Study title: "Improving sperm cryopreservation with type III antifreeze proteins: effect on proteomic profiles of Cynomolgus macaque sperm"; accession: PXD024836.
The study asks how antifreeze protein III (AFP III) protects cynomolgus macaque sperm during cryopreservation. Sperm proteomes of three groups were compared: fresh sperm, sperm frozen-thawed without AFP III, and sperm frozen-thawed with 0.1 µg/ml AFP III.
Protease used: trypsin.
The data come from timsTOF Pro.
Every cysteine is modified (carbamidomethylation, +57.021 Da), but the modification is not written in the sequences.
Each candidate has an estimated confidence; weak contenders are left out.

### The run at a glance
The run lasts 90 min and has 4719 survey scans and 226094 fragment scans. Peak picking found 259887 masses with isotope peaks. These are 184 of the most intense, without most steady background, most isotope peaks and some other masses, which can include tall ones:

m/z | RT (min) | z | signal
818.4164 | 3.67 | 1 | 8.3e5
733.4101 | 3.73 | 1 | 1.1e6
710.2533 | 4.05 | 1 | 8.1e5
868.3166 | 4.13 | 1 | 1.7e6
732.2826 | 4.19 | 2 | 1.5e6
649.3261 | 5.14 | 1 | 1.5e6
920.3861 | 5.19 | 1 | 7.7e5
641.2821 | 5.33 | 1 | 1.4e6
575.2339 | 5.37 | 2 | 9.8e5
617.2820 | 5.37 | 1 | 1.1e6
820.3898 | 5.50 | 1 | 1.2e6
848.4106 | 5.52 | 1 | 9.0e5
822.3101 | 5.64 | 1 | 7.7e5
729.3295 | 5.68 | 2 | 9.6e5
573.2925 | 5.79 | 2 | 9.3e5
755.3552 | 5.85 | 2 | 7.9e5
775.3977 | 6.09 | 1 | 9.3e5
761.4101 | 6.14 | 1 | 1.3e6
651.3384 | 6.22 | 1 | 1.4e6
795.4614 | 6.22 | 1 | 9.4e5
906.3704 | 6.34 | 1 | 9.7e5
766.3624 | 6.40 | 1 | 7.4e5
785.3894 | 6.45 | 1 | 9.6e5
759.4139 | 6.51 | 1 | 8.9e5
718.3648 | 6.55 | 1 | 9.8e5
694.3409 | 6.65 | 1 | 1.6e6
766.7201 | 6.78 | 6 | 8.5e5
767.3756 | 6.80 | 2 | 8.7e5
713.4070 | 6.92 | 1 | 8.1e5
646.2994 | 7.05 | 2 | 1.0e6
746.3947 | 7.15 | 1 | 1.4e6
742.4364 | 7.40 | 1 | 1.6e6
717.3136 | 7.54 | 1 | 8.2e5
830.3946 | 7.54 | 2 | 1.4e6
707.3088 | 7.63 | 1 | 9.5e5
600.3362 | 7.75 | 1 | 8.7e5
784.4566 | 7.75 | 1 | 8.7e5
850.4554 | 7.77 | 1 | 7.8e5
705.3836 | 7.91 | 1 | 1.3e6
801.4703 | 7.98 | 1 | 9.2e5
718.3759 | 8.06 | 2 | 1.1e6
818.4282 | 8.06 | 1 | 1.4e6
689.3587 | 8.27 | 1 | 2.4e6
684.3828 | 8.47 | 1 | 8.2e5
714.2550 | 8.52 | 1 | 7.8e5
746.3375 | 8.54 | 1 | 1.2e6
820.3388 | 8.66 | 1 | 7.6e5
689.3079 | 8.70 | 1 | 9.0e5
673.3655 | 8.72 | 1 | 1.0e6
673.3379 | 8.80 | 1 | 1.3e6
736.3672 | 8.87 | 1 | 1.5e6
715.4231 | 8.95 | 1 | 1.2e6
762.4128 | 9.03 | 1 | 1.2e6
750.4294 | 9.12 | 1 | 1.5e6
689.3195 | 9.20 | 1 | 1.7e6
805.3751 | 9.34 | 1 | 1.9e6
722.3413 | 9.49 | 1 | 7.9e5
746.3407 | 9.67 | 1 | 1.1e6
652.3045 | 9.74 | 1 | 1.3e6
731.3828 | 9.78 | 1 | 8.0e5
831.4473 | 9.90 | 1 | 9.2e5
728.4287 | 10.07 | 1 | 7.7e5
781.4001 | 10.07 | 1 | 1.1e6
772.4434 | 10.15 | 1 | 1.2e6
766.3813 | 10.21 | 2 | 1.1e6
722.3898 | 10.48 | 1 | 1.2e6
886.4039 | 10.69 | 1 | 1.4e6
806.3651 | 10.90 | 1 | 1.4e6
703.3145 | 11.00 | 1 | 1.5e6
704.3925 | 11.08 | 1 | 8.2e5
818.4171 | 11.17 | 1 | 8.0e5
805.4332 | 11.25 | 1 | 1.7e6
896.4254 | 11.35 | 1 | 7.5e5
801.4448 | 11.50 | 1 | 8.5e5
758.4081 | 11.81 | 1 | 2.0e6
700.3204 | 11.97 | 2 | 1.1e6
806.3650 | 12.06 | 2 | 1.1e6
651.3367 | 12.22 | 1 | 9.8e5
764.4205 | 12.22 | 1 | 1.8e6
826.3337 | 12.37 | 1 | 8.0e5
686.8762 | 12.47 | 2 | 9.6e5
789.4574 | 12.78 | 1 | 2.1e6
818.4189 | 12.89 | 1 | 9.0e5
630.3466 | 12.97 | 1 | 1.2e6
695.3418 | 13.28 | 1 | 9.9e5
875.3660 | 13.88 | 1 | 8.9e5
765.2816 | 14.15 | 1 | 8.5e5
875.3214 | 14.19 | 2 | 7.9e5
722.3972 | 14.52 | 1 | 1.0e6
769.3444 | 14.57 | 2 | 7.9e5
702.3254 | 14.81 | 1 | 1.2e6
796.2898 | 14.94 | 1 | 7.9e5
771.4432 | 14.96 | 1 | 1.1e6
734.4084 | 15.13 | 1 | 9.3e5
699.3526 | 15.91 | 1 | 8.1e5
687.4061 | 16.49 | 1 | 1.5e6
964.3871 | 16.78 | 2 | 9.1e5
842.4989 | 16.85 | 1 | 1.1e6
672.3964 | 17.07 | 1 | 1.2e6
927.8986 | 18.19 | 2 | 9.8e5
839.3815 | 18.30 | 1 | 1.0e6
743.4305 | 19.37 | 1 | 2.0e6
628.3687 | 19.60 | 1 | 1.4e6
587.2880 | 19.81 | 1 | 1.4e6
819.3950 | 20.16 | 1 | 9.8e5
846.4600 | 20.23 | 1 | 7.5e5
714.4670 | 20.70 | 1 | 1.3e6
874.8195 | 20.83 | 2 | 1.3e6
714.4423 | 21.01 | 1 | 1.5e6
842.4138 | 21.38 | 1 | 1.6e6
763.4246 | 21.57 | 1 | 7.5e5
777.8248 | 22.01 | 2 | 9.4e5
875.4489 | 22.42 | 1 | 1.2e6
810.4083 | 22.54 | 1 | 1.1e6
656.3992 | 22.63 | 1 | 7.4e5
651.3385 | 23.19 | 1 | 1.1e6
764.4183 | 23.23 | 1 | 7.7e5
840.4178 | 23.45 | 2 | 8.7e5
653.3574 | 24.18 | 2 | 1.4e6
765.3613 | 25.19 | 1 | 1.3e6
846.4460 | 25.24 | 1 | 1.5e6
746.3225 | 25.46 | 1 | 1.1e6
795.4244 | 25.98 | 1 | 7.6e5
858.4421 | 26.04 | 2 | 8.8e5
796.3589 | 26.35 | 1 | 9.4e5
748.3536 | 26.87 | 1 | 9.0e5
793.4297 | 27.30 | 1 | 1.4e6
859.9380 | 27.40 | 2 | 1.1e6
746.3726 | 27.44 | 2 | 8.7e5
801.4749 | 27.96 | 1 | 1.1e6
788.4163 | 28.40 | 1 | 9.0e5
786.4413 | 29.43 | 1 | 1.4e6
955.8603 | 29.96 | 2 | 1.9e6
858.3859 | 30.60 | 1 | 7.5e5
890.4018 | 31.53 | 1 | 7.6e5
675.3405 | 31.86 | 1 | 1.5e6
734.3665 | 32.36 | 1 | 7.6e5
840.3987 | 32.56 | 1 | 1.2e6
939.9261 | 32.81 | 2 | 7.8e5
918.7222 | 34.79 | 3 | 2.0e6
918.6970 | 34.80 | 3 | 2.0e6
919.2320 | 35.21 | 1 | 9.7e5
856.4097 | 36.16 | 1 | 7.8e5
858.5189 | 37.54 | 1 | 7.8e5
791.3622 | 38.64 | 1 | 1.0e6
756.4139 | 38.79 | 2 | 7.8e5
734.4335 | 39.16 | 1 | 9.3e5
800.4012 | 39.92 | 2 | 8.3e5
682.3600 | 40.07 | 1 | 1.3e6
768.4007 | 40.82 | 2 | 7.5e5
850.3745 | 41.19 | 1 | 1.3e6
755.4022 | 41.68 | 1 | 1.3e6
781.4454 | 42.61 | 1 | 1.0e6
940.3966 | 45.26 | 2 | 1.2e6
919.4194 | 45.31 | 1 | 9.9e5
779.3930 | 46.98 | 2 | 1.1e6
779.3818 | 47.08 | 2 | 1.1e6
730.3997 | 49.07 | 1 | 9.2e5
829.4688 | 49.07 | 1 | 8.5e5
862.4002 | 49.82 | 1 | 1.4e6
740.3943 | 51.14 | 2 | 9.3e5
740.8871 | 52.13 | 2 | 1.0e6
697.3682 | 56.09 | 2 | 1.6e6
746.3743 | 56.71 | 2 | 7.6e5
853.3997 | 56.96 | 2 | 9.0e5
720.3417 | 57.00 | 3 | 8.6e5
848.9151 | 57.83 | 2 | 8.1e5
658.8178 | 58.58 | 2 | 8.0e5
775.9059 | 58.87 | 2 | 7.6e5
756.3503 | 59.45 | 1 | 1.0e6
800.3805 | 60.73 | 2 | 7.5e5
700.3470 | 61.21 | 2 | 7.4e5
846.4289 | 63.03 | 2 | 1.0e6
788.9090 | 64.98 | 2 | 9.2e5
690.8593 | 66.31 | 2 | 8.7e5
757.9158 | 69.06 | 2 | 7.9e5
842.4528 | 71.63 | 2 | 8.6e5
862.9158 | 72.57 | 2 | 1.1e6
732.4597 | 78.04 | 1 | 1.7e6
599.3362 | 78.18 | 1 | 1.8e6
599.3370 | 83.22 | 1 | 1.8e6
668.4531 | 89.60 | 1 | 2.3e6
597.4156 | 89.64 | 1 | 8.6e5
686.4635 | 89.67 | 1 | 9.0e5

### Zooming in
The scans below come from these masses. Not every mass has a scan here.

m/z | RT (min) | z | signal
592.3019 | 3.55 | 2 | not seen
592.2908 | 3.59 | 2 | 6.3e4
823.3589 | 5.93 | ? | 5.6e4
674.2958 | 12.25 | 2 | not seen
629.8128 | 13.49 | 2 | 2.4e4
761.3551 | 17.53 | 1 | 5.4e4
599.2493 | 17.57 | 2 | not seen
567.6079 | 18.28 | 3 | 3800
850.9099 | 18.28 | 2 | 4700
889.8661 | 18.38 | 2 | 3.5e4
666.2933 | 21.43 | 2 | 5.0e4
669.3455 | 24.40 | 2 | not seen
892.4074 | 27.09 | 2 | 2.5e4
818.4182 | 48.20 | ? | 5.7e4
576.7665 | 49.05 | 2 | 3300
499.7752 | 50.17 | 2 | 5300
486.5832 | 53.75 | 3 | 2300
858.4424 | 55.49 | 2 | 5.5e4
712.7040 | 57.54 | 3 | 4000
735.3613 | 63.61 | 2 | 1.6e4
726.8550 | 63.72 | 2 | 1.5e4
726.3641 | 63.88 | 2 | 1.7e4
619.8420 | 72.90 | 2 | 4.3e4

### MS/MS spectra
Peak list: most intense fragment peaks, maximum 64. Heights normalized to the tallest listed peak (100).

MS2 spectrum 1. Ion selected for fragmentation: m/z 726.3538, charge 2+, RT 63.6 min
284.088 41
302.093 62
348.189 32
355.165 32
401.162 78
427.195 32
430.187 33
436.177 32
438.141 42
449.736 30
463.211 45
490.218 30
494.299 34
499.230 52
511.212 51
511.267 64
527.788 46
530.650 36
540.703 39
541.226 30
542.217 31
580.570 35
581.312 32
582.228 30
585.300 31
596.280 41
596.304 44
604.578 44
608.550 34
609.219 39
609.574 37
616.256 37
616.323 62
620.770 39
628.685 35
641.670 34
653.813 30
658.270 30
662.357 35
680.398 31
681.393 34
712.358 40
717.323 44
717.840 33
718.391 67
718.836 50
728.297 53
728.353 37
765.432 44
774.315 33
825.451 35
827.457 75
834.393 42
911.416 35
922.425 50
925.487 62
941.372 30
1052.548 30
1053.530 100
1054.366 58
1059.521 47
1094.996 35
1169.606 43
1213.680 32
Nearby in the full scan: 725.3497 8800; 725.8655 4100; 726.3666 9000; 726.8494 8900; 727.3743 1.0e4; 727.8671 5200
Fragment matches: no ion series assigned
Possible peptides: no confident match

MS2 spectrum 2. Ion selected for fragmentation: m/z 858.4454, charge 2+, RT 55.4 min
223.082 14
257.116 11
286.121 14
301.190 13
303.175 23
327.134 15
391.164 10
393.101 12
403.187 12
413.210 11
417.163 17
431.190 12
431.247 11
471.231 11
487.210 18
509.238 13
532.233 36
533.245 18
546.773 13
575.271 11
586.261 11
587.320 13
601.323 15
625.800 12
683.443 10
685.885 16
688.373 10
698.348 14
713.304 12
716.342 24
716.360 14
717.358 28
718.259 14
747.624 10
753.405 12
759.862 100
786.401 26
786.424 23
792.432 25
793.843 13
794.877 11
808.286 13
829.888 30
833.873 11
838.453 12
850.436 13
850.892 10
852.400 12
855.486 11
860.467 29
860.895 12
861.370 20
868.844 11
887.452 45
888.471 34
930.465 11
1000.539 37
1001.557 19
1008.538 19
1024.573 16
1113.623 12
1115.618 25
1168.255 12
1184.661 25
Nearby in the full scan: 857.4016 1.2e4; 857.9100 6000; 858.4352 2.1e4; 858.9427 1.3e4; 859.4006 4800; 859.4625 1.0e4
Fragment matches:
- 303.175: y2 +QR
- 587.320: y5 +GQV
- 786.424: y7 +AQ
- 887.452: y8 +T
- 1000.539: y9 +L
- 1113.623: y10 +L
- 1184.661: y11 +A
- 431.190: b4
- 532.233: b5 +T
- 716.360: b7 +AL
- 930.465: b9 +LT
- 792.432: y15-NH3^2
- 698.348: b7-H2O
- 413.210: int. QGQV
- 601.323: int. PAFTAL
Possible peptides: {"DPAFTALLTAQGQVQR": "secure"}

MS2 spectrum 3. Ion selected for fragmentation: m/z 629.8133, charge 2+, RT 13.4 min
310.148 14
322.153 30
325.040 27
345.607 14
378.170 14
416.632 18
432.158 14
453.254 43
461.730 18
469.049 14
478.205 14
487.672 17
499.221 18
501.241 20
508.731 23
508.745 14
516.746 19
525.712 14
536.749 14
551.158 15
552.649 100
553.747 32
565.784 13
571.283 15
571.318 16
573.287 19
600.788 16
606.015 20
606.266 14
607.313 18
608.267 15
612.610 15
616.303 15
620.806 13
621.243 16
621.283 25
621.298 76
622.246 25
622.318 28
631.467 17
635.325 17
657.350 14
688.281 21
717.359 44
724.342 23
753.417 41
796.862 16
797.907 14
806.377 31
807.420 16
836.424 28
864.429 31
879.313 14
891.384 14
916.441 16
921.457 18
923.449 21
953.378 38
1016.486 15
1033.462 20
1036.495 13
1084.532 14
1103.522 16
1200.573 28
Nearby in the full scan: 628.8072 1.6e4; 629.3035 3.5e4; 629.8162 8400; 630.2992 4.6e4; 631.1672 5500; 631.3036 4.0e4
Fragment matches:
- 806.377: y6
- 453.254: b4
- 717.359: b6 +YT
- 864.429: b7 +F
- 921.457: b8 +G
- 1084.532: b9 +Y
- 378.170: y3-NH3
- 916.441: y7-H2O
- 620.806: parent-H2O^2
- 621.298: parent-NH3^2
Possible peptides: {"RAPQYTFGYR": "secure"}

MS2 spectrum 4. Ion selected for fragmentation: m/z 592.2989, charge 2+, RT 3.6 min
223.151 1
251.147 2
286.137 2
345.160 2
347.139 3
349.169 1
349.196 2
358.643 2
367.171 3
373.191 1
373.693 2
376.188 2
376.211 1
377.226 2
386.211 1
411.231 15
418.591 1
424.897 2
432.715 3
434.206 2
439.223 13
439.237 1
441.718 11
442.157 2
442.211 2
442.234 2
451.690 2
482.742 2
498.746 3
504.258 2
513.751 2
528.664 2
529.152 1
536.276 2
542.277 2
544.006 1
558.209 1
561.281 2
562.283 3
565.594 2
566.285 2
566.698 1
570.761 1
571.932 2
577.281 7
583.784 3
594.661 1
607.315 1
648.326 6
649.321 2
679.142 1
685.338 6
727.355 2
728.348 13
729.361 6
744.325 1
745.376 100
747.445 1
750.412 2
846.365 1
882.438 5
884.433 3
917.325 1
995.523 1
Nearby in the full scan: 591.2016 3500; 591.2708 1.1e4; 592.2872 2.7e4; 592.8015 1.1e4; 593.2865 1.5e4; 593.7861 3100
Fragment matches:
- 577.281: y4
- 648.326: y5 +A
- 745.376: y6 +P
- 373.191: y6^2
- 882.438: y7 +H
- 441.718: y7^2
- 995.523: y8 +L
- 439.223: b4
- 536.276: b5 +P
- 607.315: b6 +A
- 728.348: y6-NH3
- 411.231: a4
- 583.784: parent-NH3^2
- 223.151: int. LH-CO
- 251.147: int. LH
- 434.206: int. PAHQ
Possible peptides: {"TSLHPAHQHR": "secure"}

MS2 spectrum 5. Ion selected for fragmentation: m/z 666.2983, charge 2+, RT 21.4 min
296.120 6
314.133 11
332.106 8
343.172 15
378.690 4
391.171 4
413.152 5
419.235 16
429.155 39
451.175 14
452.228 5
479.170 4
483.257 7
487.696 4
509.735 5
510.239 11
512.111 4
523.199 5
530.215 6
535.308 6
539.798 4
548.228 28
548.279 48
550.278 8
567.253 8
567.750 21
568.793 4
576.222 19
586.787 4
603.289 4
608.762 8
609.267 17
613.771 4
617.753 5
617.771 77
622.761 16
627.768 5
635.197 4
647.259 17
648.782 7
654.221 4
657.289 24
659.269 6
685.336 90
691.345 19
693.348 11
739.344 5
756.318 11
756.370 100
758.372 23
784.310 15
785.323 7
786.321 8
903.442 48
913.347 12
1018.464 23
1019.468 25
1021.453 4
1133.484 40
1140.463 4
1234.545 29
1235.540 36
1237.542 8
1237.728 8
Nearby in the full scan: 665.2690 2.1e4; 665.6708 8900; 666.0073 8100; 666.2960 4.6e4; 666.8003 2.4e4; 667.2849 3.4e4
Fragment matches:
- 419.235: y3 +MIR
- 548.279: y4 +E
- 685.336: y5 +H
- 343.172: y5^2
- 756.370: y6 +A
- 378.690: y6^2
- 903.442: y7 +F
- 452.228: y7^2
- 1018.464: y8 +D
- 509.735: y8^2
- 1133.484: y9 +D
- 567.253: y9^2
- 1234.545: y10 +T
- 617.771: y10^2
- 314.133: b3 +PTD
- 429.155: b4 +D
- 576.222: b5 +F
- 647.259: b6 +A
- 784.310: b7 +H
- 913.347: b8 +E
- 739.344: y6-NH3
- 608.762: y10-H2O^2
- 296.120: b3-H2O
- 548.228: a5
- 756.318: a7
- 657.289: parent-H2O^2
- 332.106: int. TDD
- 479.170: int. TDDF
- 1019.468: y8 13C
- 1235.540: y10 13C
Possible peptides: {"PTDDFAHEMIR": "secure"}

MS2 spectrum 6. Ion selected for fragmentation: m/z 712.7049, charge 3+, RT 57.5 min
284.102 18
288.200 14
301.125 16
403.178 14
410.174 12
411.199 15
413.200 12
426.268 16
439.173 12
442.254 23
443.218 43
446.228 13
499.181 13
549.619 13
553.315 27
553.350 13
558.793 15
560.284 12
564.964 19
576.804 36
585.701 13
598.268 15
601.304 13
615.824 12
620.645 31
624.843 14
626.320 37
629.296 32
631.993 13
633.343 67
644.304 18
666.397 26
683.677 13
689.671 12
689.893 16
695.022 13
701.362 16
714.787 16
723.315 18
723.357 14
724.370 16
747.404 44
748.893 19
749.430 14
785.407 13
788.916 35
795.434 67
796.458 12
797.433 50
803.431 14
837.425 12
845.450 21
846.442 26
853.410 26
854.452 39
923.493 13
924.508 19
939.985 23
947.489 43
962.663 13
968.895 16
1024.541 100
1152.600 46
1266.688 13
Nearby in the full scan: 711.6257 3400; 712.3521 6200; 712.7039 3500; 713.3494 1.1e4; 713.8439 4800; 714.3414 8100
Fragment matches:
- 288.200: y2 +LR
- 553.315: y4 +QH
- 666.397: y5 +L
- 795.434: y6 +E
- 923.493: y7 +Q
- 1024.541: y8 +T
- 1152.600: y9 +Q
- 576.804: y9^2
- 633.343: y10^2 +L
- 689.893: y11^2 +L
- 797.433: y13^2 +TN
- 854.452: y14^2 +N
- 947.489: y15^2 +W
- 631.993: y15^3
- 644.304: b5
- 788.916: y13-NH3^2
- 845.450: y14-H2O^2
- 411.199: b3-H2O
- 853.410: b7-H2O
- 301.125: int. WN
- 443.218: int. NTNL
Possible peptides: {"ELWNTNLLQTQELQHLR": "secure"}

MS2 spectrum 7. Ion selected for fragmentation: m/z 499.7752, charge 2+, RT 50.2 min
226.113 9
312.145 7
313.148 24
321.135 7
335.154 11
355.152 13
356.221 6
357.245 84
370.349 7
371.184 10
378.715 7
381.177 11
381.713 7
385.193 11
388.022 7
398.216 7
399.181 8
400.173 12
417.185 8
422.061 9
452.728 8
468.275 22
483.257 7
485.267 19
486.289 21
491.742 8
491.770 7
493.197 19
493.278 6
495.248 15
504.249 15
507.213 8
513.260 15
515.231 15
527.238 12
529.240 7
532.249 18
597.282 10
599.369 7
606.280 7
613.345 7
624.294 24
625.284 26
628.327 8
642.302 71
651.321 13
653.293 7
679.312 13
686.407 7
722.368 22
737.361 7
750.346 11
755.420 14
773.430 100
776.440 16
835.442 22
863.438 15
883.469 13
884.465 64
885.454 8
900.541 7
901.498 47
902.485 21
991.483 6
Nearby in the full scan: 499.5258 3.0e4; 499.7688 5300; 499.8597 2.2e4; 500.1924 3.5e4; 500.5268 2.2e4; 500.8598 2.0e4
Fragment matches:
- 357.245: y3 +PLK
- 486.289: y4 +E
- 599.369: y5 +L
- 686.407: y6 +S
- 773.430: y7 +S
- 901.498: y8 +Q
- 226.113: b2 +PQ
- 313.148: b3 +S
- 400.173: b4 +S
- 513.260: b5 +L
- 642.302: b6 +E
- 468.275: y4-H2O
- 755.420: y7-H2O
- 883.469: y8-H2O
- 884.465: y8-NH3
- 495.248: b5-H2O
- 624.294: b6-H2O
- 625.284: b6-NH3
- 485.267: a5
Possible peptides: {"PQSSLEPLK": "secure"}

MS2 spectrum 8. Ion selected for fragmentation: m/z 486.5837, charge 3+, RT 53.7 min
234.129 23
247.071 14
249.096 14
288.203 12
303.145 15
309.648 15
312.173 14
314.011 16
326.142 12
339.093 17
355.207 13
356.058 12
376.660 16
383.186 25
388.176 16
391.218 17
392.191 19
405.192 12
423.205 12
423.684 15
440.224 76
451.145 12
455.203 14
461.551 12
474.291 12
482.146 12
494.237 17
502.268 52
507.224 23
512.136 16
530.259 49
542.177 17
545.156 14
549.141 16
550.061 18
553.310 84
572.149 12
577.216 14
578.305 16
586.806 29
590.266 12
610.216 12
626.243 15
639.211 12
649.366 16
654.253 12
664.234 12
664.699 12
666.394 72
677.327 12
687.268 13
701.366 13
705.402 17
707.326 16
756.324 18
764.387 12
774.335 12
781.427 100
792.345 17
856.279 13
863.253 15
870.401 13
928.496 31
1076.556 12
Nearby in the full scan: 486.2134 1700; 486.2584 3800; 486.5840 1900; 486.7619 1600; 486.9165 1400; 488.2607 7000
Fragment matches:
- 312.173: y2 +HR
- 440.224: y3 +Q
- 553.310: y4 +L
- 666.394: y5 +L
- 781.427: y6 +D
- 391.218: y6^2
- 928.496: y7 +F
- 586.806: y9^2 +PF
- 383.186: b4
- 530.259: b5 +F
- 677.327: b6 +F
- 792.345: b7 +D
- 423.205: y3-NH3
- 649.366: y5-NH3
- 764.387: y6-NH3
- 578.305: y9-NH3^2
- 774.335: b7-H2O
- 392.191: int. PFF
Possible peptides: {"PSTPFFDLLQHR": "secure"}

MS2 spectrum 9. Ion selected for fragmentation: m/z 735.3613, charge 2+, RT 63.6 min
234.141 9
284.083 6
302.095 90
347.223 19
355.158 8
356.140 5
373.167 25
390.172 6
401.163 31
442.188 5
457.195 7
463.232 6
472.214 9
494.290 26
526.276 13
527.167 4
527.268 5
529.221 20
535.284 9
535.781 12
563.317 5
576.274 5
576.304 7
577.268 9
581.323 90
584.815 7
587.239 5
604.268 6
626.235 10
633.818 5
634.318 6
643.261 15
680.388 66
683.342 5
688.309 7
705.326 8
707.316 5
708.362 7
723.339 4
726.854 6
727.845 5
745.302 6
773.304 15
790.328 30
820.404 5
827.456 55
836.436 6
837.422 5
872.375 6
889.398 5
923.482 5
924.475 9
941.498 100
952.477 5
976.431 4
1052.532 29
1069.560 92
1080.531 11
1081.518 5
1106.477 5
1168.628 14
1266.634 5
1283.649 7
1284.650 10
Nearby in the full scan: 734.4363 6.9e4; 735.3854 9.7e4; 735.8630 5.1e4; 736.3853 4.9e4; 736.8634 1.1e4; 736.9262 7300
Fragment matches:
- 234.141: y2 +SK
- 347.223: y3 +I
- 494.290: y4 +F
- 581.323: y5 +S
- 680.388: y6 +V
- 827.456: y7 +F
- 941.498: y8 +N
- 1069.560: y9 +Q
- 535.284: y9^2
- 1168.628: y10 +V
- 584.815: y10^2
- 1283.649: y11 +D
- 302.095: b3 +DAD
- 401.163: b4 +V
- 529.221: b5 +Q
- 643.261: b6 +N
- 790.328: b7 +F
- 889.398: b8 +V
- 976.431: b9 +S
- 563.317: y5-H2O
- 923.482: y8-H2O
- 924.475: y8-NH3
- 1052.532: y9-NH3
- 526.276: y9-H2O^2
- 576.304: y10-NH3^2
- 1266.634: y11-NH3
- 633.818: y11-NH3^2
- 284.083: b3-H2O
- 626.235: b6-NH3
- 773.304: b7-NH3
- 872.375: b8-NH3
- 1106.477: b10-NH3
- 373.167: a4
- 726.854: parent-NH3^2
- 390.172: int. QNF
- 535.781: y9^2 13C
- 634.318: y11-NH3^2 13C
- 1284.650: y11 13C
Possible peptides: {"DADVQNFVSFISK": "secure"}

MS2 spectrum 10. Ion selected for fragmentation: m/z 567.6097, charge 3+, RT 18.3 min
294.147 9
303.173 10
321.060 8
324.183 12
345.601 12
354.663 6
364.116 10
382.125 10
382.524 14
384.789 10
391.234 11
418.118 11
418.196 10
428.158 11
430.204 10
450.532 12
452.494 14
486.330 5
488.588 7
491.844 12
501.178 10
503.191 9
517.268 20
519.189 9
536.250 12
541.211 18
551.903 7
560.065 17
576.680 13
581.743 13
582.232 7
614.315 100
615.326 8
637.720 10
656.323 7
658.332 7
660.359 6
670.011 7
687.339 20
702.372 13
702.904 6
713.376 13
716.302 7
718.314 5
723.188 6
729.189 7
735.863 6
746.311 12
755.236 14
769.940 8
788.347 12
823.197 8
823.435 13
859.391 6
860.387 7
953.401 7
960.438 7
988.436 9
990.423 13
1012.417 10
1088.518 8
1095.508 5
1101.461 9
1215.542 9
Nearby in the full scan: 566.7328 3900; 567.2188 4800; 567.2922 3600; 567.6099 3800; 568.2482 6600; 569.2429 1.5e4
Fragment matches:
- 303.173: y2 +QR
- 418.196: y3 +D
- 517.268: y4 +V
- 614.315: y5 +P
- 713.376: y6 +V
- 660.359: y11^2
- 382.125: b3 +EDH
- 519.189: b4 +H
- 746.311: b6 +VQ
- 859.391: b7 +L
- 430.204: b7^2
- 988.436: b8 +E
- 364.116: b3-H2O
- 501.178: b4-H2O
- 718.314: a6
- 960.438: a8
- 860.387: b7 13C
Possible peptides: {"EDHHVQLEVPVDQR": "secure"}

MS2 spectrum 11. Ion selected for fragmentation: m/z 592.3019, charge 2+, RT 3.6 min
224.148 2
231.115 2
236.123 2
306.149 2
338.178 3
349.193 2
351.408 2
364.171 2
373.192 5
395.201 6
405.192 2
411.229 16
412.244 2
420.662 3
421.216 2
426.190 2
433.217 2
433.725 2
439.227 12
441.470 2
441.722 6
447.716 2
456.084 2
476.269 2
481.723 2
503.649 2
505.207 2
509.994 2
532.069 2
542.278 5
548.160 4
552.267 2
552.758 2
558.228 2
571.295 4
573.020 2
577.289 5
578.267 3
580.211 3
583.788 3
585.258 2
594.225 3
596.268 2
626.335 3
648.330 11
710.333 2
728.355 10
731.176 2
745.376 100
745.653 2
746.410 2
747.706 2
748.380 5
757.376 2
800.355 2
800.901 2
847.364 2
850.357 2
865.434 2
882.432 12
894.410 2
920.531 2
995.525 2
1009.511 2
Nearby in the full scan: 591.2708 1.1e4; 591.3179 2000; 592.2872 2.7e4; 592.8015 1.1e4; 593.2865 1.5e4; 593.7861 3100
The same precursor as scan 4 and at about the same time. The peaks in common include scan 4's b4, y4, y5, y6, y6^2, y7, y7^2 and y8.
Fragment matches:
- 577.289: y4
- 648.330: y5 +A
- 745.376: y6 +P
- 373.192: y6^2
- 882.432: y7 +H
- 441.722: y7^2
- 995.525: y8 +L
- 439.227: b4
- 1009.511: b9
- 728.355: y6-NH3
- 433.217: y7-NH3^2
- 421.216: b4-H2O
- 411.229: a4
- 583.788: parent-NH3^2
- 338.178: int. SLH
Possible peptides: {"TSLHPAHQHR": "secure"}

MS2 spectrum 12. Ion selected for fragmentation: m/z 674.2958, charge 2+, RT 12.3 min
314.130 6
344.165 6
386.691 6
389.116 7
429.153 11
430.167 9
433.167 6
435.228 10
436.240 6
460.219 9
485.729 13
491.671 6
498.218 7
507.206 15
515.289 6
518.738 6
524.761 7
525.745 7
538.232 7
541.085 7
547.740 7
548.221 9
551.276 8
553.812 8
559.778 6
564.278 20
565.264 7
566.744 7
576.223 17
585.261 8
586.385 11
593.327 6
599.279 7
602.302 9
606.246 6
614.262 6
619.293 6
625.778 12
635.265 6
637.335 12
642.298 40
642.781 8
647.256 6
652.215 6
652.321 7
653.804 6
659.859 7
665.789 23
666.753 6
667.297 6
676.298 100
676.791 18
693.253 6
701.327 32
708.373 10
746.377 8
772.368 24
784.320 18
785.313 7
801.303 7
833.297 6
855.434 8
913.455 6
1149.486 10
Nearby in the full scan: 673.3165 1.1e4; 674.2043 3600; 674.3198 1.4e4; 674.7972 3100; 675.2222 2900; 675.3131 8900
Relative to scan 5, the neutral mass is about 15.99 Da heavier. The peaks in common include scan 5's b3, b4, b5, b6 and b7. Shifted by that mass, divided by the ion's charge: that scan's y3 to 435.228, y4 to 564.278, y5 to 701.327, y6 to 772.368, y6^2 to 386.691.
Fragment matches:
- 435.228: y3 +M[Oxidation]IR
- 564.278: y4 +E
- 701.327: y5 +H
- 772.368: y6 +A
- 386.691: y6^2
- 460.219: y7^2 +F
- 1149.486: y9 +DD
- 625.778: y10^2 +T
- 314.130: b3 +PTD
- 429.153: b4 +D
- 576.223: b5 +F
- 647.256: b6 +A
- 784.320: b7 +H
- 637.335: y5-CH4SO
- 708.373: y6-CH4SO
- 855.434: y7-CH4SO
- 566.744: y9-NH3^2
- 642.298: parent-CH4SO^2
- 665.789: parent-NH3^2
Possible peptides: {"PTDDFAHEM[Oxidation]IR": "secure"}

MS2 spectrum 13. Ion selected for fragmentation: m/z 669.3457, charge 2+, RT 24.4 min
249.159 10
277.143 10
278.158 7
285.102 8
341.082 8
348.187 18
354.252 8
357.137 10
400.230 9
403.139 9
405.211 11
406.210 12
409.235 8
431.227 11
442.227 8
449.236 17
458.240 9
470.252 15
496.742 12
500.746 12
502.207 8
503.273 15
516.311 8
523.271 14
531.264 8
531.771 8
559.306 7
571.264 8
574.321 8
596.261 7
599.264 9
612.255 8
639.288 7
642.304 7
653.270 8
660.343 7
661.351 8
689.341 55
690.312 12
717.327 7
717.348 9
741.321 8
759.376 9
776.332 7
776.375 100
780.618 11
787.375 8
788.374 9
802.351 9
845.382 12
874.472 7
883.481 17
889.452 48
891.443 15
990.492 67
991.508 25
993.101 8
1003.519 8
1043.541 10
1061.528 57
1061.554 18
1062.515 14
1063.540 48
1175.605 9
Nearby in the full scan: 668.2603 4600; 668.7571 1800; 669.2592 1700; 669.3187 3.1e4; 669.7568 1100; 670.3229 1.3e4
Fragment matches:
- 503.273: y4
- 574.321: y5 +A
- 689.341: y6 +D
- 776.375: y7 +S
- 889.452: y8 +I
- 990.492: y9 +T
- 1061.554: y10 +A
- 531.264: y10^2
- 348.187: b3 +YLA
- 449.236: b4 +T
- 1063.540: b10
- 1043.541: y10-H2O
- 431.227: b4-H2O
- 249.159: a2
- 660.343: parent-H2O^2
Possible peptides: {"YLATISDAEVQK": "secure"}

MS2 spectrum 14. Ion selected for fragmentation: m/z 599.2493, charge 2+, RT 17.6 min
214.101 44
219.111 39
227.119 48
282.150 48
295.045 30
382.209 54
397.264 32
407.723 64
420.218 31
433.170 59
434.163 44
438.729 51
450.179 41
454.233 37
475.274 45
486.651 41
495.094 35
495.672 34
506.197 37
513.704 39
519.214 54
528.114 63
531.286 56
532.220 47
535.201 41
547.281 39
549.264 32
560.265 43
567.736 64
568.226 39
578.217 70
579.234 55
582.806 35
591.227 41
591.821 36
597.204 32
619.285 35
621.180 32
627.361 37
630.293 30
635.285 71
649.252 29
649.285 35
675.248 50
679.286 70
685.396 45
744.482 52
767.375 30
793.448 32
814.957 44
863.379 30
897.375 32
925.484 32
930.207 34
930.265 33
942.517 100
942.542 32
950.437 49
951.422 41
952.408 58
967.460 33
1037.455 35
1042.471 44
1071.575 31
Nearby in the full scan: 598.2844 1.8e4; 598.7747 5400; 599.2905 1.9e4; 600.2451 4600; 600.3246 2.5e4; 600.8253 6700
Fragment matches:
- 450.179: y3 +YMH
- 679.286: y5 +TQ
- 950.437: y8 +SLA
Possible peptides: {"CSSLATQYMH": "favoured"}

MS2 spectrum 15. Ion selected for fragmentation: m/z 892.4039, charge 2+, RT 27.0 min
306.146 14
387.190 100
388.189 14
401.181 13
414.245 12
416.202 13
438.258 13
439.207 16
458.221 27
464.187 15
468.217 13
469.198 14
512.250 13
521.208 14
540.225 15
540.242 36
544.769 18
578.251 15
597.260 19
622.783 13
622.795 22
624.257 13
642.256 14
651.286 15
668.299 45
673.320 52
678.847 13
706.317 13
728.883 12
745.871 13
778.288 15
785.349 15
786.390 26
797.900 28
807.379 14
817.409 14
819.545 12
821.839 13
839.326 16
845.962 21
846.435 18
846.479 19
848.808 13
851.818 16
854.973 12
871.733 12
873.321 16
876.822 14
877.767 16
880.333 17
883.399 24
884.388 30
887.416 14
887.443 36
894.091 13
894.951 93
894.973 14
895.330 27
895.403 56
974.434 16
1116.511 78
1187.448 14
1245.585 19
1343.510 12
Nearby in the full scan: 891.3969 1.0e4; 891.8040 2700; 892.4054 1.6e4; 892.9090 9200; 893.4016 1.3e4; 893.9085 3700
Fragment matches:
- 387.190: y3 +PDR
- 673.320: y6 +NTA
- 786.390: y7 +L
- 887.443: y8 +T
- 1116.511: y10 +NN[Deamidated]
- 622.795: y11^2 +Q
- 540.242: b5
- 668.299: b6 +Q
- 651.286: b6-NH3
- 880.333: b8-NH3
- 512.250: a5
- 883.399: parent-H2O^2
Possible peptides: {"ATGFYQNN[Deamidated]TLNTAPDR": "outside chance"}

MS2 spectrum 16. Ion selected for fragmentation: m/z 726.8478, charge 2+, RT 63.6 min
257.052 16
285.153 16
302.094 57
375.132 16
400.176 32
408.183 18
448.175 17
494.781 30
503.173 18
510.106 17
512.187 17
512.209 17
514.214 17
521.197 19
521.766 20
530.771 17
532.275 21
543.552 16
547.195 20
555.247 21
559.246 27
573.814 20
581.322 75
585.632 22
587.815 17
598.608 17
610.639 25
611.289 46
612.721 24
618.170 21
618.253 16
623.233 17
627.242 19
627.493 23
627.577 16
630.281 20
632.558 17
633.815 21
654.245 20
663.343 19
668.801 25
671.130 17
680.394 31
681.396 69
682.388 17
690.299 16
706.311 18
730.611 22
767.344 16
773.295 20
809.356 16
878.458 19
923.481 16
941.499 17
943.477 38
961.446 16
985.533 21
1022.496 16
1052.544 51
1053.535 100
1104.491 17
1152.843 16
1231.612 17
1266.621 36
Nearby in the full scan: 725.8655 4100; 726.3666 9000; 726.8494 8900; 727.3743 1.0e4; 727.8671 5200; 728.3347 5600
Against scan 9, this peptide measures about 17.03 Da lighter. The peaks in common include scan 9's b3, y5, y6 and y8. Shifted by that mass: scan 9's b5 to 512.187, b7 to 773.295, y9 to 1052.544, y11 to 1266.621.
Fragment matches:
- 581.322: y5
- 680.394: y6 +V
- 941.499: y8 +NF
- 1052.544: y9 +Q[Ammonia-loss]
- 1266.621: y11 +DV
- 633.815: y11^2
- 302.094: b3 +DAD
- 512.187: b5 +VQ[Ammonia-loss]
- 773.295: b7 +NF
- 923.481: y8-H2O
Possible peptides: {"DADVQ[Ammonia-loss]NFVSFISK": "favoured"}

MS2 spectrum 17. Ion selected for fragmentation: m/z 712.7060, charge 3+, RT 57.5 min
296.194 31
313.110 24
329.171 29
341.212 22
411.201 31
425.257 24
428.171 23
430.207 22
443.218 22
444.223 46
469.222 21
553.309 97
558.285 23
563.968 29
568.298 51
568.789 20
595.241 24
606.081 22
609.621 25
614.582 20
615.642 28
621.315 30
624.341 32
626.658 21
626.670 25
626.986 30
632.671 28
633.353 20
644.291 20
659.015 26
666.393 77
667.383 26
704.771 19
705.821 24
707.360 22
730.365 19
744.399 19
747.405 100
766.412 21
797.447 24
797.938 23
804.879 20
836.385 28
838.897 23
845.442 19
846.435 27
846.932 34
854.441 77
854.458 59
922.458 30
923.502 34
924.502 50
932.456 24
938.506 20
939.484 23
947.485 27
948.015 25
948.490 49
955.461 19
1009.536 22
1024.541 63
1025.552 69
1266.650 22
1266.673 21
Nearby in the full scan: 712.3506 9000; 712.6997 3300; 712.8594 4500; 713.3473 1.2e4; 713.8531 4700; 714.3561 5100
Same precursor as scan 6 and at about the same time. Recurring here: scan 6's y4, y5, y7, y8, y10^2, y13^2, y14^2 and y15^2.
Fragment matches:
- 425.257: y3 +HLR
- 553.309: y4 +Q
- 666.393: y5 +L
- 923.502: y7 +QE
- 1024.541: y8 +T
- 633.353: y10^2 +LQ
- 797.447: y13^2 +TNL
- 854.458: y14^2 +N
- 947.485: y15^2 +W
- 644.291: b5
- 568.298: y9-NH3^2
- 624.341: y10-H2O^2
- 845.442: y14-H2O^2
- 938.506: y15-H2O^2
- 411.201: b3-H2O
- 1025.552: y8 13C
Possible peptides: {"ELWNTNLLQTQELQHLR": "secure"}

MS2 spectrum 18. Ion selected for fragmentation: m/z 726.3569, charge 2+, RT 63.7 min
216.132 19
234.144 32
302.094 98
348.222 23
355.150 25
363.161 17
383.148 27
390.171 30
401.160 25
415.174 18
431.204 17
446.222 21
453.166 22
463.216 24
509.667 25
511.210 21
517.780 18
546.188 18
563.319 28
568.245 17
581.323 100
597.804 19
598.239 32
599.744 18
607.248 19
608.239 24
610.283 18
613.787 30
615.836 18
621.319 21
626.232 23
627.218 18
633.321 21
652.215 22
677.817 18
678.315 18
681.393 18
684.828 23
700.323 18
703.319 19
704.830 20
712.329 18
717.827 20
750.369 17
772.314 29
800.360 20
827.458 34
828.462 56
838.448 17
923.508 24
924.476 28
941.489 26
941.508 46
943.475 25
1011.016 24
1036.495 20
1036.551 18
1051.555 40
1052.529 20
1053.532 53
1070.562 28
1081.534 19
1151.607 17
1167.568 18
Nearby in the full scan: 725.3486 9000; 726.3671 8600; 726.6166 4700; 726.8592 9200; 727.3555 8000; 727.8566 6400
Fragment matches: no ion series assigned
Possible peptides: unknown

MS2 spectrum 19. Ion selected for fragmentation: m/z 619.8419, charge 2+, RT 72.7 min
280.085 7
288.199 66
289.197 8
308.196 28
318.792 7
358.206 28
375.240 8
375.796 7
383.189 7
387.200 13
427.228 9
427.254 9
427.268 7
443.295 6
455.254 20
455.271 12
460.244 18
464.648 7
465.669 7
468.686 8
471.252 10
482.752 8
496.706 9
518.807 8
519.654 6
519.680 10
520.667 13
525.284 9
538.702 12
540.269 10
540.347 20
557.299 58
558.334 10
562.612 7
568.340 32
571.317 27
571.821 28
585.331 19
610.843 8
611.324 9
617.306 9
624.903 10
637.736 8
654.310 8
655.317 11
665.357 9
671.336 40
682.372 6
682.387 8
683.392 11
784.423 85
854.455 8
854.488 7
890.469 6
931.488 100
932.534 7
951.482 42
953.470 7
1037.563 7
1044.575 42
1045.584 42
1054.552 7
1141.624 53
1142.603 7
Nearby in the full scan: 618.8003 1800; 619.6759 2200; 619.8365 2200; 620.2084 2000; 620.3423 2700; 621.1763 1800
Fragment matches:
- 288.199: y2 +LR
- 460.244: y4 +GD
- 557.299: y5 +P
- 671.336: y6 +N
- 784.423: y7 +L
- 931.488: y8 +F
- 1044.575: y9 +L
- 1141.624: y10 +P
- 571.317: y10^2
- 308.196: b3 +PPL
- 455.254: b4 +F
- 568.340: b5 +L
- 682.387: b6 +N
- 951.482: b9 +PGD
- 540.269: y5-NH3
- 654.310: y6-NH3
- 665.357: b6-NH3
- 427.268: a4
- 540.347: a5
- 610.843: parent-H2O^2
- 611.324: parent-NH3^2
- 358.206: int. PLF
- 383.189: int. PGDL
- 585.331: int. PLFLN
- 571.821: y10^2 13C
- 1045.584: y9 13C
Possible peptides: {"PPLFLNPGDLR": "secure"}

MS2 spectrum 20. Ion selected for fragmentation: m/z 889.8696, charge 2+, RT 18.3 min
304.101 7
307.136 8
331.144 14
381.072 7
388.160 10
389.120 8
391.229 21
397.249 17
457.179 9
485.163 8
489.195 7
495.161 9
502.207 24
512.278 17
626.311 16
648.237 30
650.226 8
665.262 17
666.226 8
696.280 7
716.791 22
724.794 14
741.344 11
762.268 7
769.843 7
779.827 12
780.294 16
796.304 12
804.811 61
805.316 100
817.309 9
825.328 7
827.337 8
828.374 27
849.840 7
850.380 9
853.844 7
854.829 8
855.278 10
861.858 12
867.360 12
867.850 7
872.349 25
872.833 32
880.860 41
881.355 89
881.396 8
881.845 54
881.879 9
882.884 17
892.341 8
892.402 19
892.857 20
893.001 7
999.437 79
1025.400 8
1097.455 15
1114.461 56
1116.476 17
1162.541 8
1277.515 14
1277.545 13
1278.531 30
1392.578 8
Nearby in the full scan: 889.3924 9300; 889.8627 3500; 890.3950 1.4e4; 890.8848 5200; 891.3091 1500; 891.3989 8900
Fragment matches:
- 397.249: y3 +HLK
- 512.278: y4 +D
- 626.311: y5 +N
- 741.344: y6 +D
- 828.374: y7 +S
- 999.437: y9 +GN
- 1114.461: y10 +D
- 1277.515: y11 +Y
- 696.280: y12^2 +N
- 724.794: y13^2 +G
- 804.811: y14^2 +C
- 331.144: b3 +GLC
- 388.160: b4 +G
- 502.207: b5 +N
- 665.262: b6 +Y
- 780.294: b7 +D
- 796.304: y14-NH3^2
- 648.237: b6-NH3
- 762.268: b7-H2O
- 880.860: parent-H2O^2
- 881.355: parent-NH3^2
- 495.161: int. CGNY
- 805.316: y14^2 13C
Possible peptides: {"GLCGNYDGNSDNDHLK": "secure"}

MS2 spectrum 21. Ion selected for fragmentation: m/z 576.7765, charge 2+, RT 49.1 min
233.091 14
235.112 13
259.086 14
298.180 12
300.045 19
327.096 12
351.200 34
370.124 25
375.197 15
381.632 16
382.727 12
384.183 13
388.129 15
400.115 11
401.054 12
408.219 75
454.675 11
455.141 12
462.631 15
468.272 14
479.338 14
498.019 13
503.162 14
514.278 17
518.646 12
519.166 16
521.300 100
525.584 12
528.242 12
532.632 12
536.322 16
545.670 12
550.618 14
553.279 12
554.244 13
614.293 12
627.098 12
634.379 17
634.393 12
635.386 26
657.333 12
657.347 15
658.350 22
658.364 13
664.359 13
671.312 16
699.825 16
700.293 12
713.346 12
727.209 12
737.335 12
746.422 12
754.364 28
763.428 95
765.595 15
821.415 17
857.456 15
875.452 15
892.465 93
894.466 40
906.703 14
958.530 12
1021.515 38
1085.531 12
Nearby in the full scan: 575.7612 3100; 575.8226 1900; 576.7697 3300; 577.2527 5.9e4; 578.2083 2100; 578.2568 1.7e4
Fragment matches:
- 351.200: y3 +FGK
- 408.219: y4 +G
- 521.300: y5 +L
- 634.393: y6 +I
- 763.428: y7 +E
- 892.465: y8 +E
- 1021.515: y9 +E
- 519.166: b4
- 875.452: y8-NH3
- 233.091: a2
- 370.124: int. EEE-H2O
- 375.197: int. LGFG
- 388.129: int. EEE
Possible peptides: {"MEEEILGFGK": "secure"}

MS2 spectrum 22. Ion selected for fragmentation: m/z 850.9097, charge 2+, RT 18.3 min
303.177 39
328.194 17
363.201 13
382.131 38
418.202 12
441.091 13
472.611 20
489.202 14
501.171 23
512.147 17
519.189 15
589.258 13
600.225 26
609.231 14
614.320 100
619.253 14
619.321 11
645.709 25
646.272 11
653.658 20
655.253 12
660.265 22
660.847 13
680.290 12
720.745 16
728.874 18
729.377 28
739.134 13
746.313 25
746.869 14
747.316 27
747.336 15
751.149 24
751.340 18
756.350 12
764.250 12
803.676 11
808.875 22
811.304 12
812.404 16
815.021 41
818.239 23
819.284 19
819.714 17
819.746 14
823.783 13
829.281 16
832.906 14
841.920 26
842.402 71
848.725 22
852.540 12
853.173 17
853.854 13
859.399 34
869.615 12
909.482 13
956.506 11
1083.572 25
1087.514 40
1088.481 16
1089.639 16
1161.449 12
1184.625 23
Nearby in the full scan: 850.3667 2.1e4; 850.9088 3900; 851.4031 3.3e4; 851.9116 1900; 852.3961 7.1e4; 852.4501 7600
The same neutral mass as scan 10, in a different charge state and at about the same time. Recurring here: scan 10's b3, b4, b6, b7, y2, y3 and y5.
Fragment matches:
- 303.177: y2 +QR
- 418.202: y3 +D
- 614.320: y5 +PV
- 1083.572: y9
- 728.874: y12^2 +HHV
- 382.131: b3 +EDH
- 519.189: b4 +H
- 746.313: b6 +VQ
- 859.399: b7 +L
- 1087.514: b9 +EV
- 501.171: b4-H2O
- 841.920: parent-H2O^2
- 842.402: parent-NH3^2
- 729.377: y12^2 13C
Possible peptides: {"EDHHVQLEVPVDQR": "secure"}

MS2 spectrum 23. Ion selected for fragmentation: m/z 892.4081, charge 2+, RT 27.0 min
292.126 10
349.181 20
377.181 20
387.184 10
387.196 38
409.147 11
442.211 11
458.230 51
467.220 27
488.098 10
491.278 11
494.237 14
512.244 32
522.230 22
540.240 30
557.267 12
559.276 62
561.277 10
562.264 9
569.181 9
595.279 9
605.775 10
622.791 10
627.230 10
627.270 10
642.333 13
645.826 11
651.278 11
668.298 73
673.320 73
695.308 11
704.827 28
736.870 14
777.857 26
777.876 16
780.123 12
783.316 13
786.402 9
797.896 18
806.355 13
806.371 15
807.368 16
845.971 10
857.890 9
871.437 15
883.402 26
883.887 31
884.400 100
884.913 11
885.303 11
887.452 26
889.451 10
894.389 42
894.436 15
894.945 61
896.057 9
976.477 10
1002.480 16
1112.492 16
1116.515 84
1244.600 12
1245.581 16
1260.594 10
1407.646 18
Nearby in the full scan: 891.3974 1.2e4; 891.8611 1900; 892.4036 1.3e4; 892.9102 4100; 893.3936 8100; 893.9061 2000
Fragment matches:
- 387.196: y3 +PDR
- 458.230: y4 +A
- 559.276: y5 +T
- 673.320: y6 +N
- 786.402: y7 +L
- 887.452: y8 +T
- 1002.480: y9 +N[Deamidated]
- 1116.515: y10 +N
- 622.791: y11^2 +Q
- 1407.646: y12 +Y
- 777.857: y13^2 +F
- 806.371: y14^2 +G
- 377.181: b4
- 540.240: b5 +Y
- 668.298: b6 +Q
- 695.308: y12-H2O^2
- 522.230: b5-H2O
- 651.278: b6-NH3
- 512.244: a5
- 883.402: parent-H2O^2
- 883.887: parent-NH3^2
- 292.126: int. YQ
Possible peptides: {"ATGFYQNN[Deamidated]TLNTAPDR": "probable"}

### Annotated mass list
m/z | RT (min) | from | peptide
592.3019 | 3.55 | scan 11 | TSLHPAHQHR
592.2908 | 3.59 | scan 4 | TSLHPAHQHR
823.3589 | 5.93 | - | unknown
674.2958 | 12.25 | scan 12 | PTDDFAHEM[Oxidation]IR
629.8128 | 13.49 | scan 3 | RAPQYTFGYR
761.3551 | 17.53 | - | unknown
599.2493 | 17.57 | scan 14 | CSSLATQYMH (uncertain)
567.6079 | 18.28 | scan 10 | EDHHVQLEVPVDQR
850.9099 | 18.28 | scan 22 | EDHHVQLEVPVDQR
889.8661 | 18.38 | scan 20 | GLCGNYDGNSDNDHLK
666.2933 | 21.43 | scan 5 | PTDDFAHEMIR
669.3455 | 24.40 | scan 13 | YLATISDAEVQK
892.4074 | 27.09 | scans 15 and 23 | ATGFYQNN[Deamidated]TLNTAPDR
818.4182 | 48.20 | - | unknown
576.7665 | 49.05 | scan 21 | MEEEILGFGK
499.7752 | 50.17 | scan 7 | PQSSLEPLK
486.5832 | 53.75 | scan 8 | PSTPFFDLLQHR
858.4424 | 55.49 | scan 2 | DPAFTALLTAQGQVQR
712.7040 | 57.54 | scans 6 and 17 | ELWNTNLLQTQELQHLR
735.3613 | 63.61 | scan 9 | DADVQNFVSFISK
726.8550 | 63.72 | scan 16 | DADVQ[Ammonia-loss]NFVSFISK (uncertain)
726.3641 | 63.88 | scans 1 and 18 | unknown
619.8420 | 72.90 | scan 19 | PPLFLNPGDLR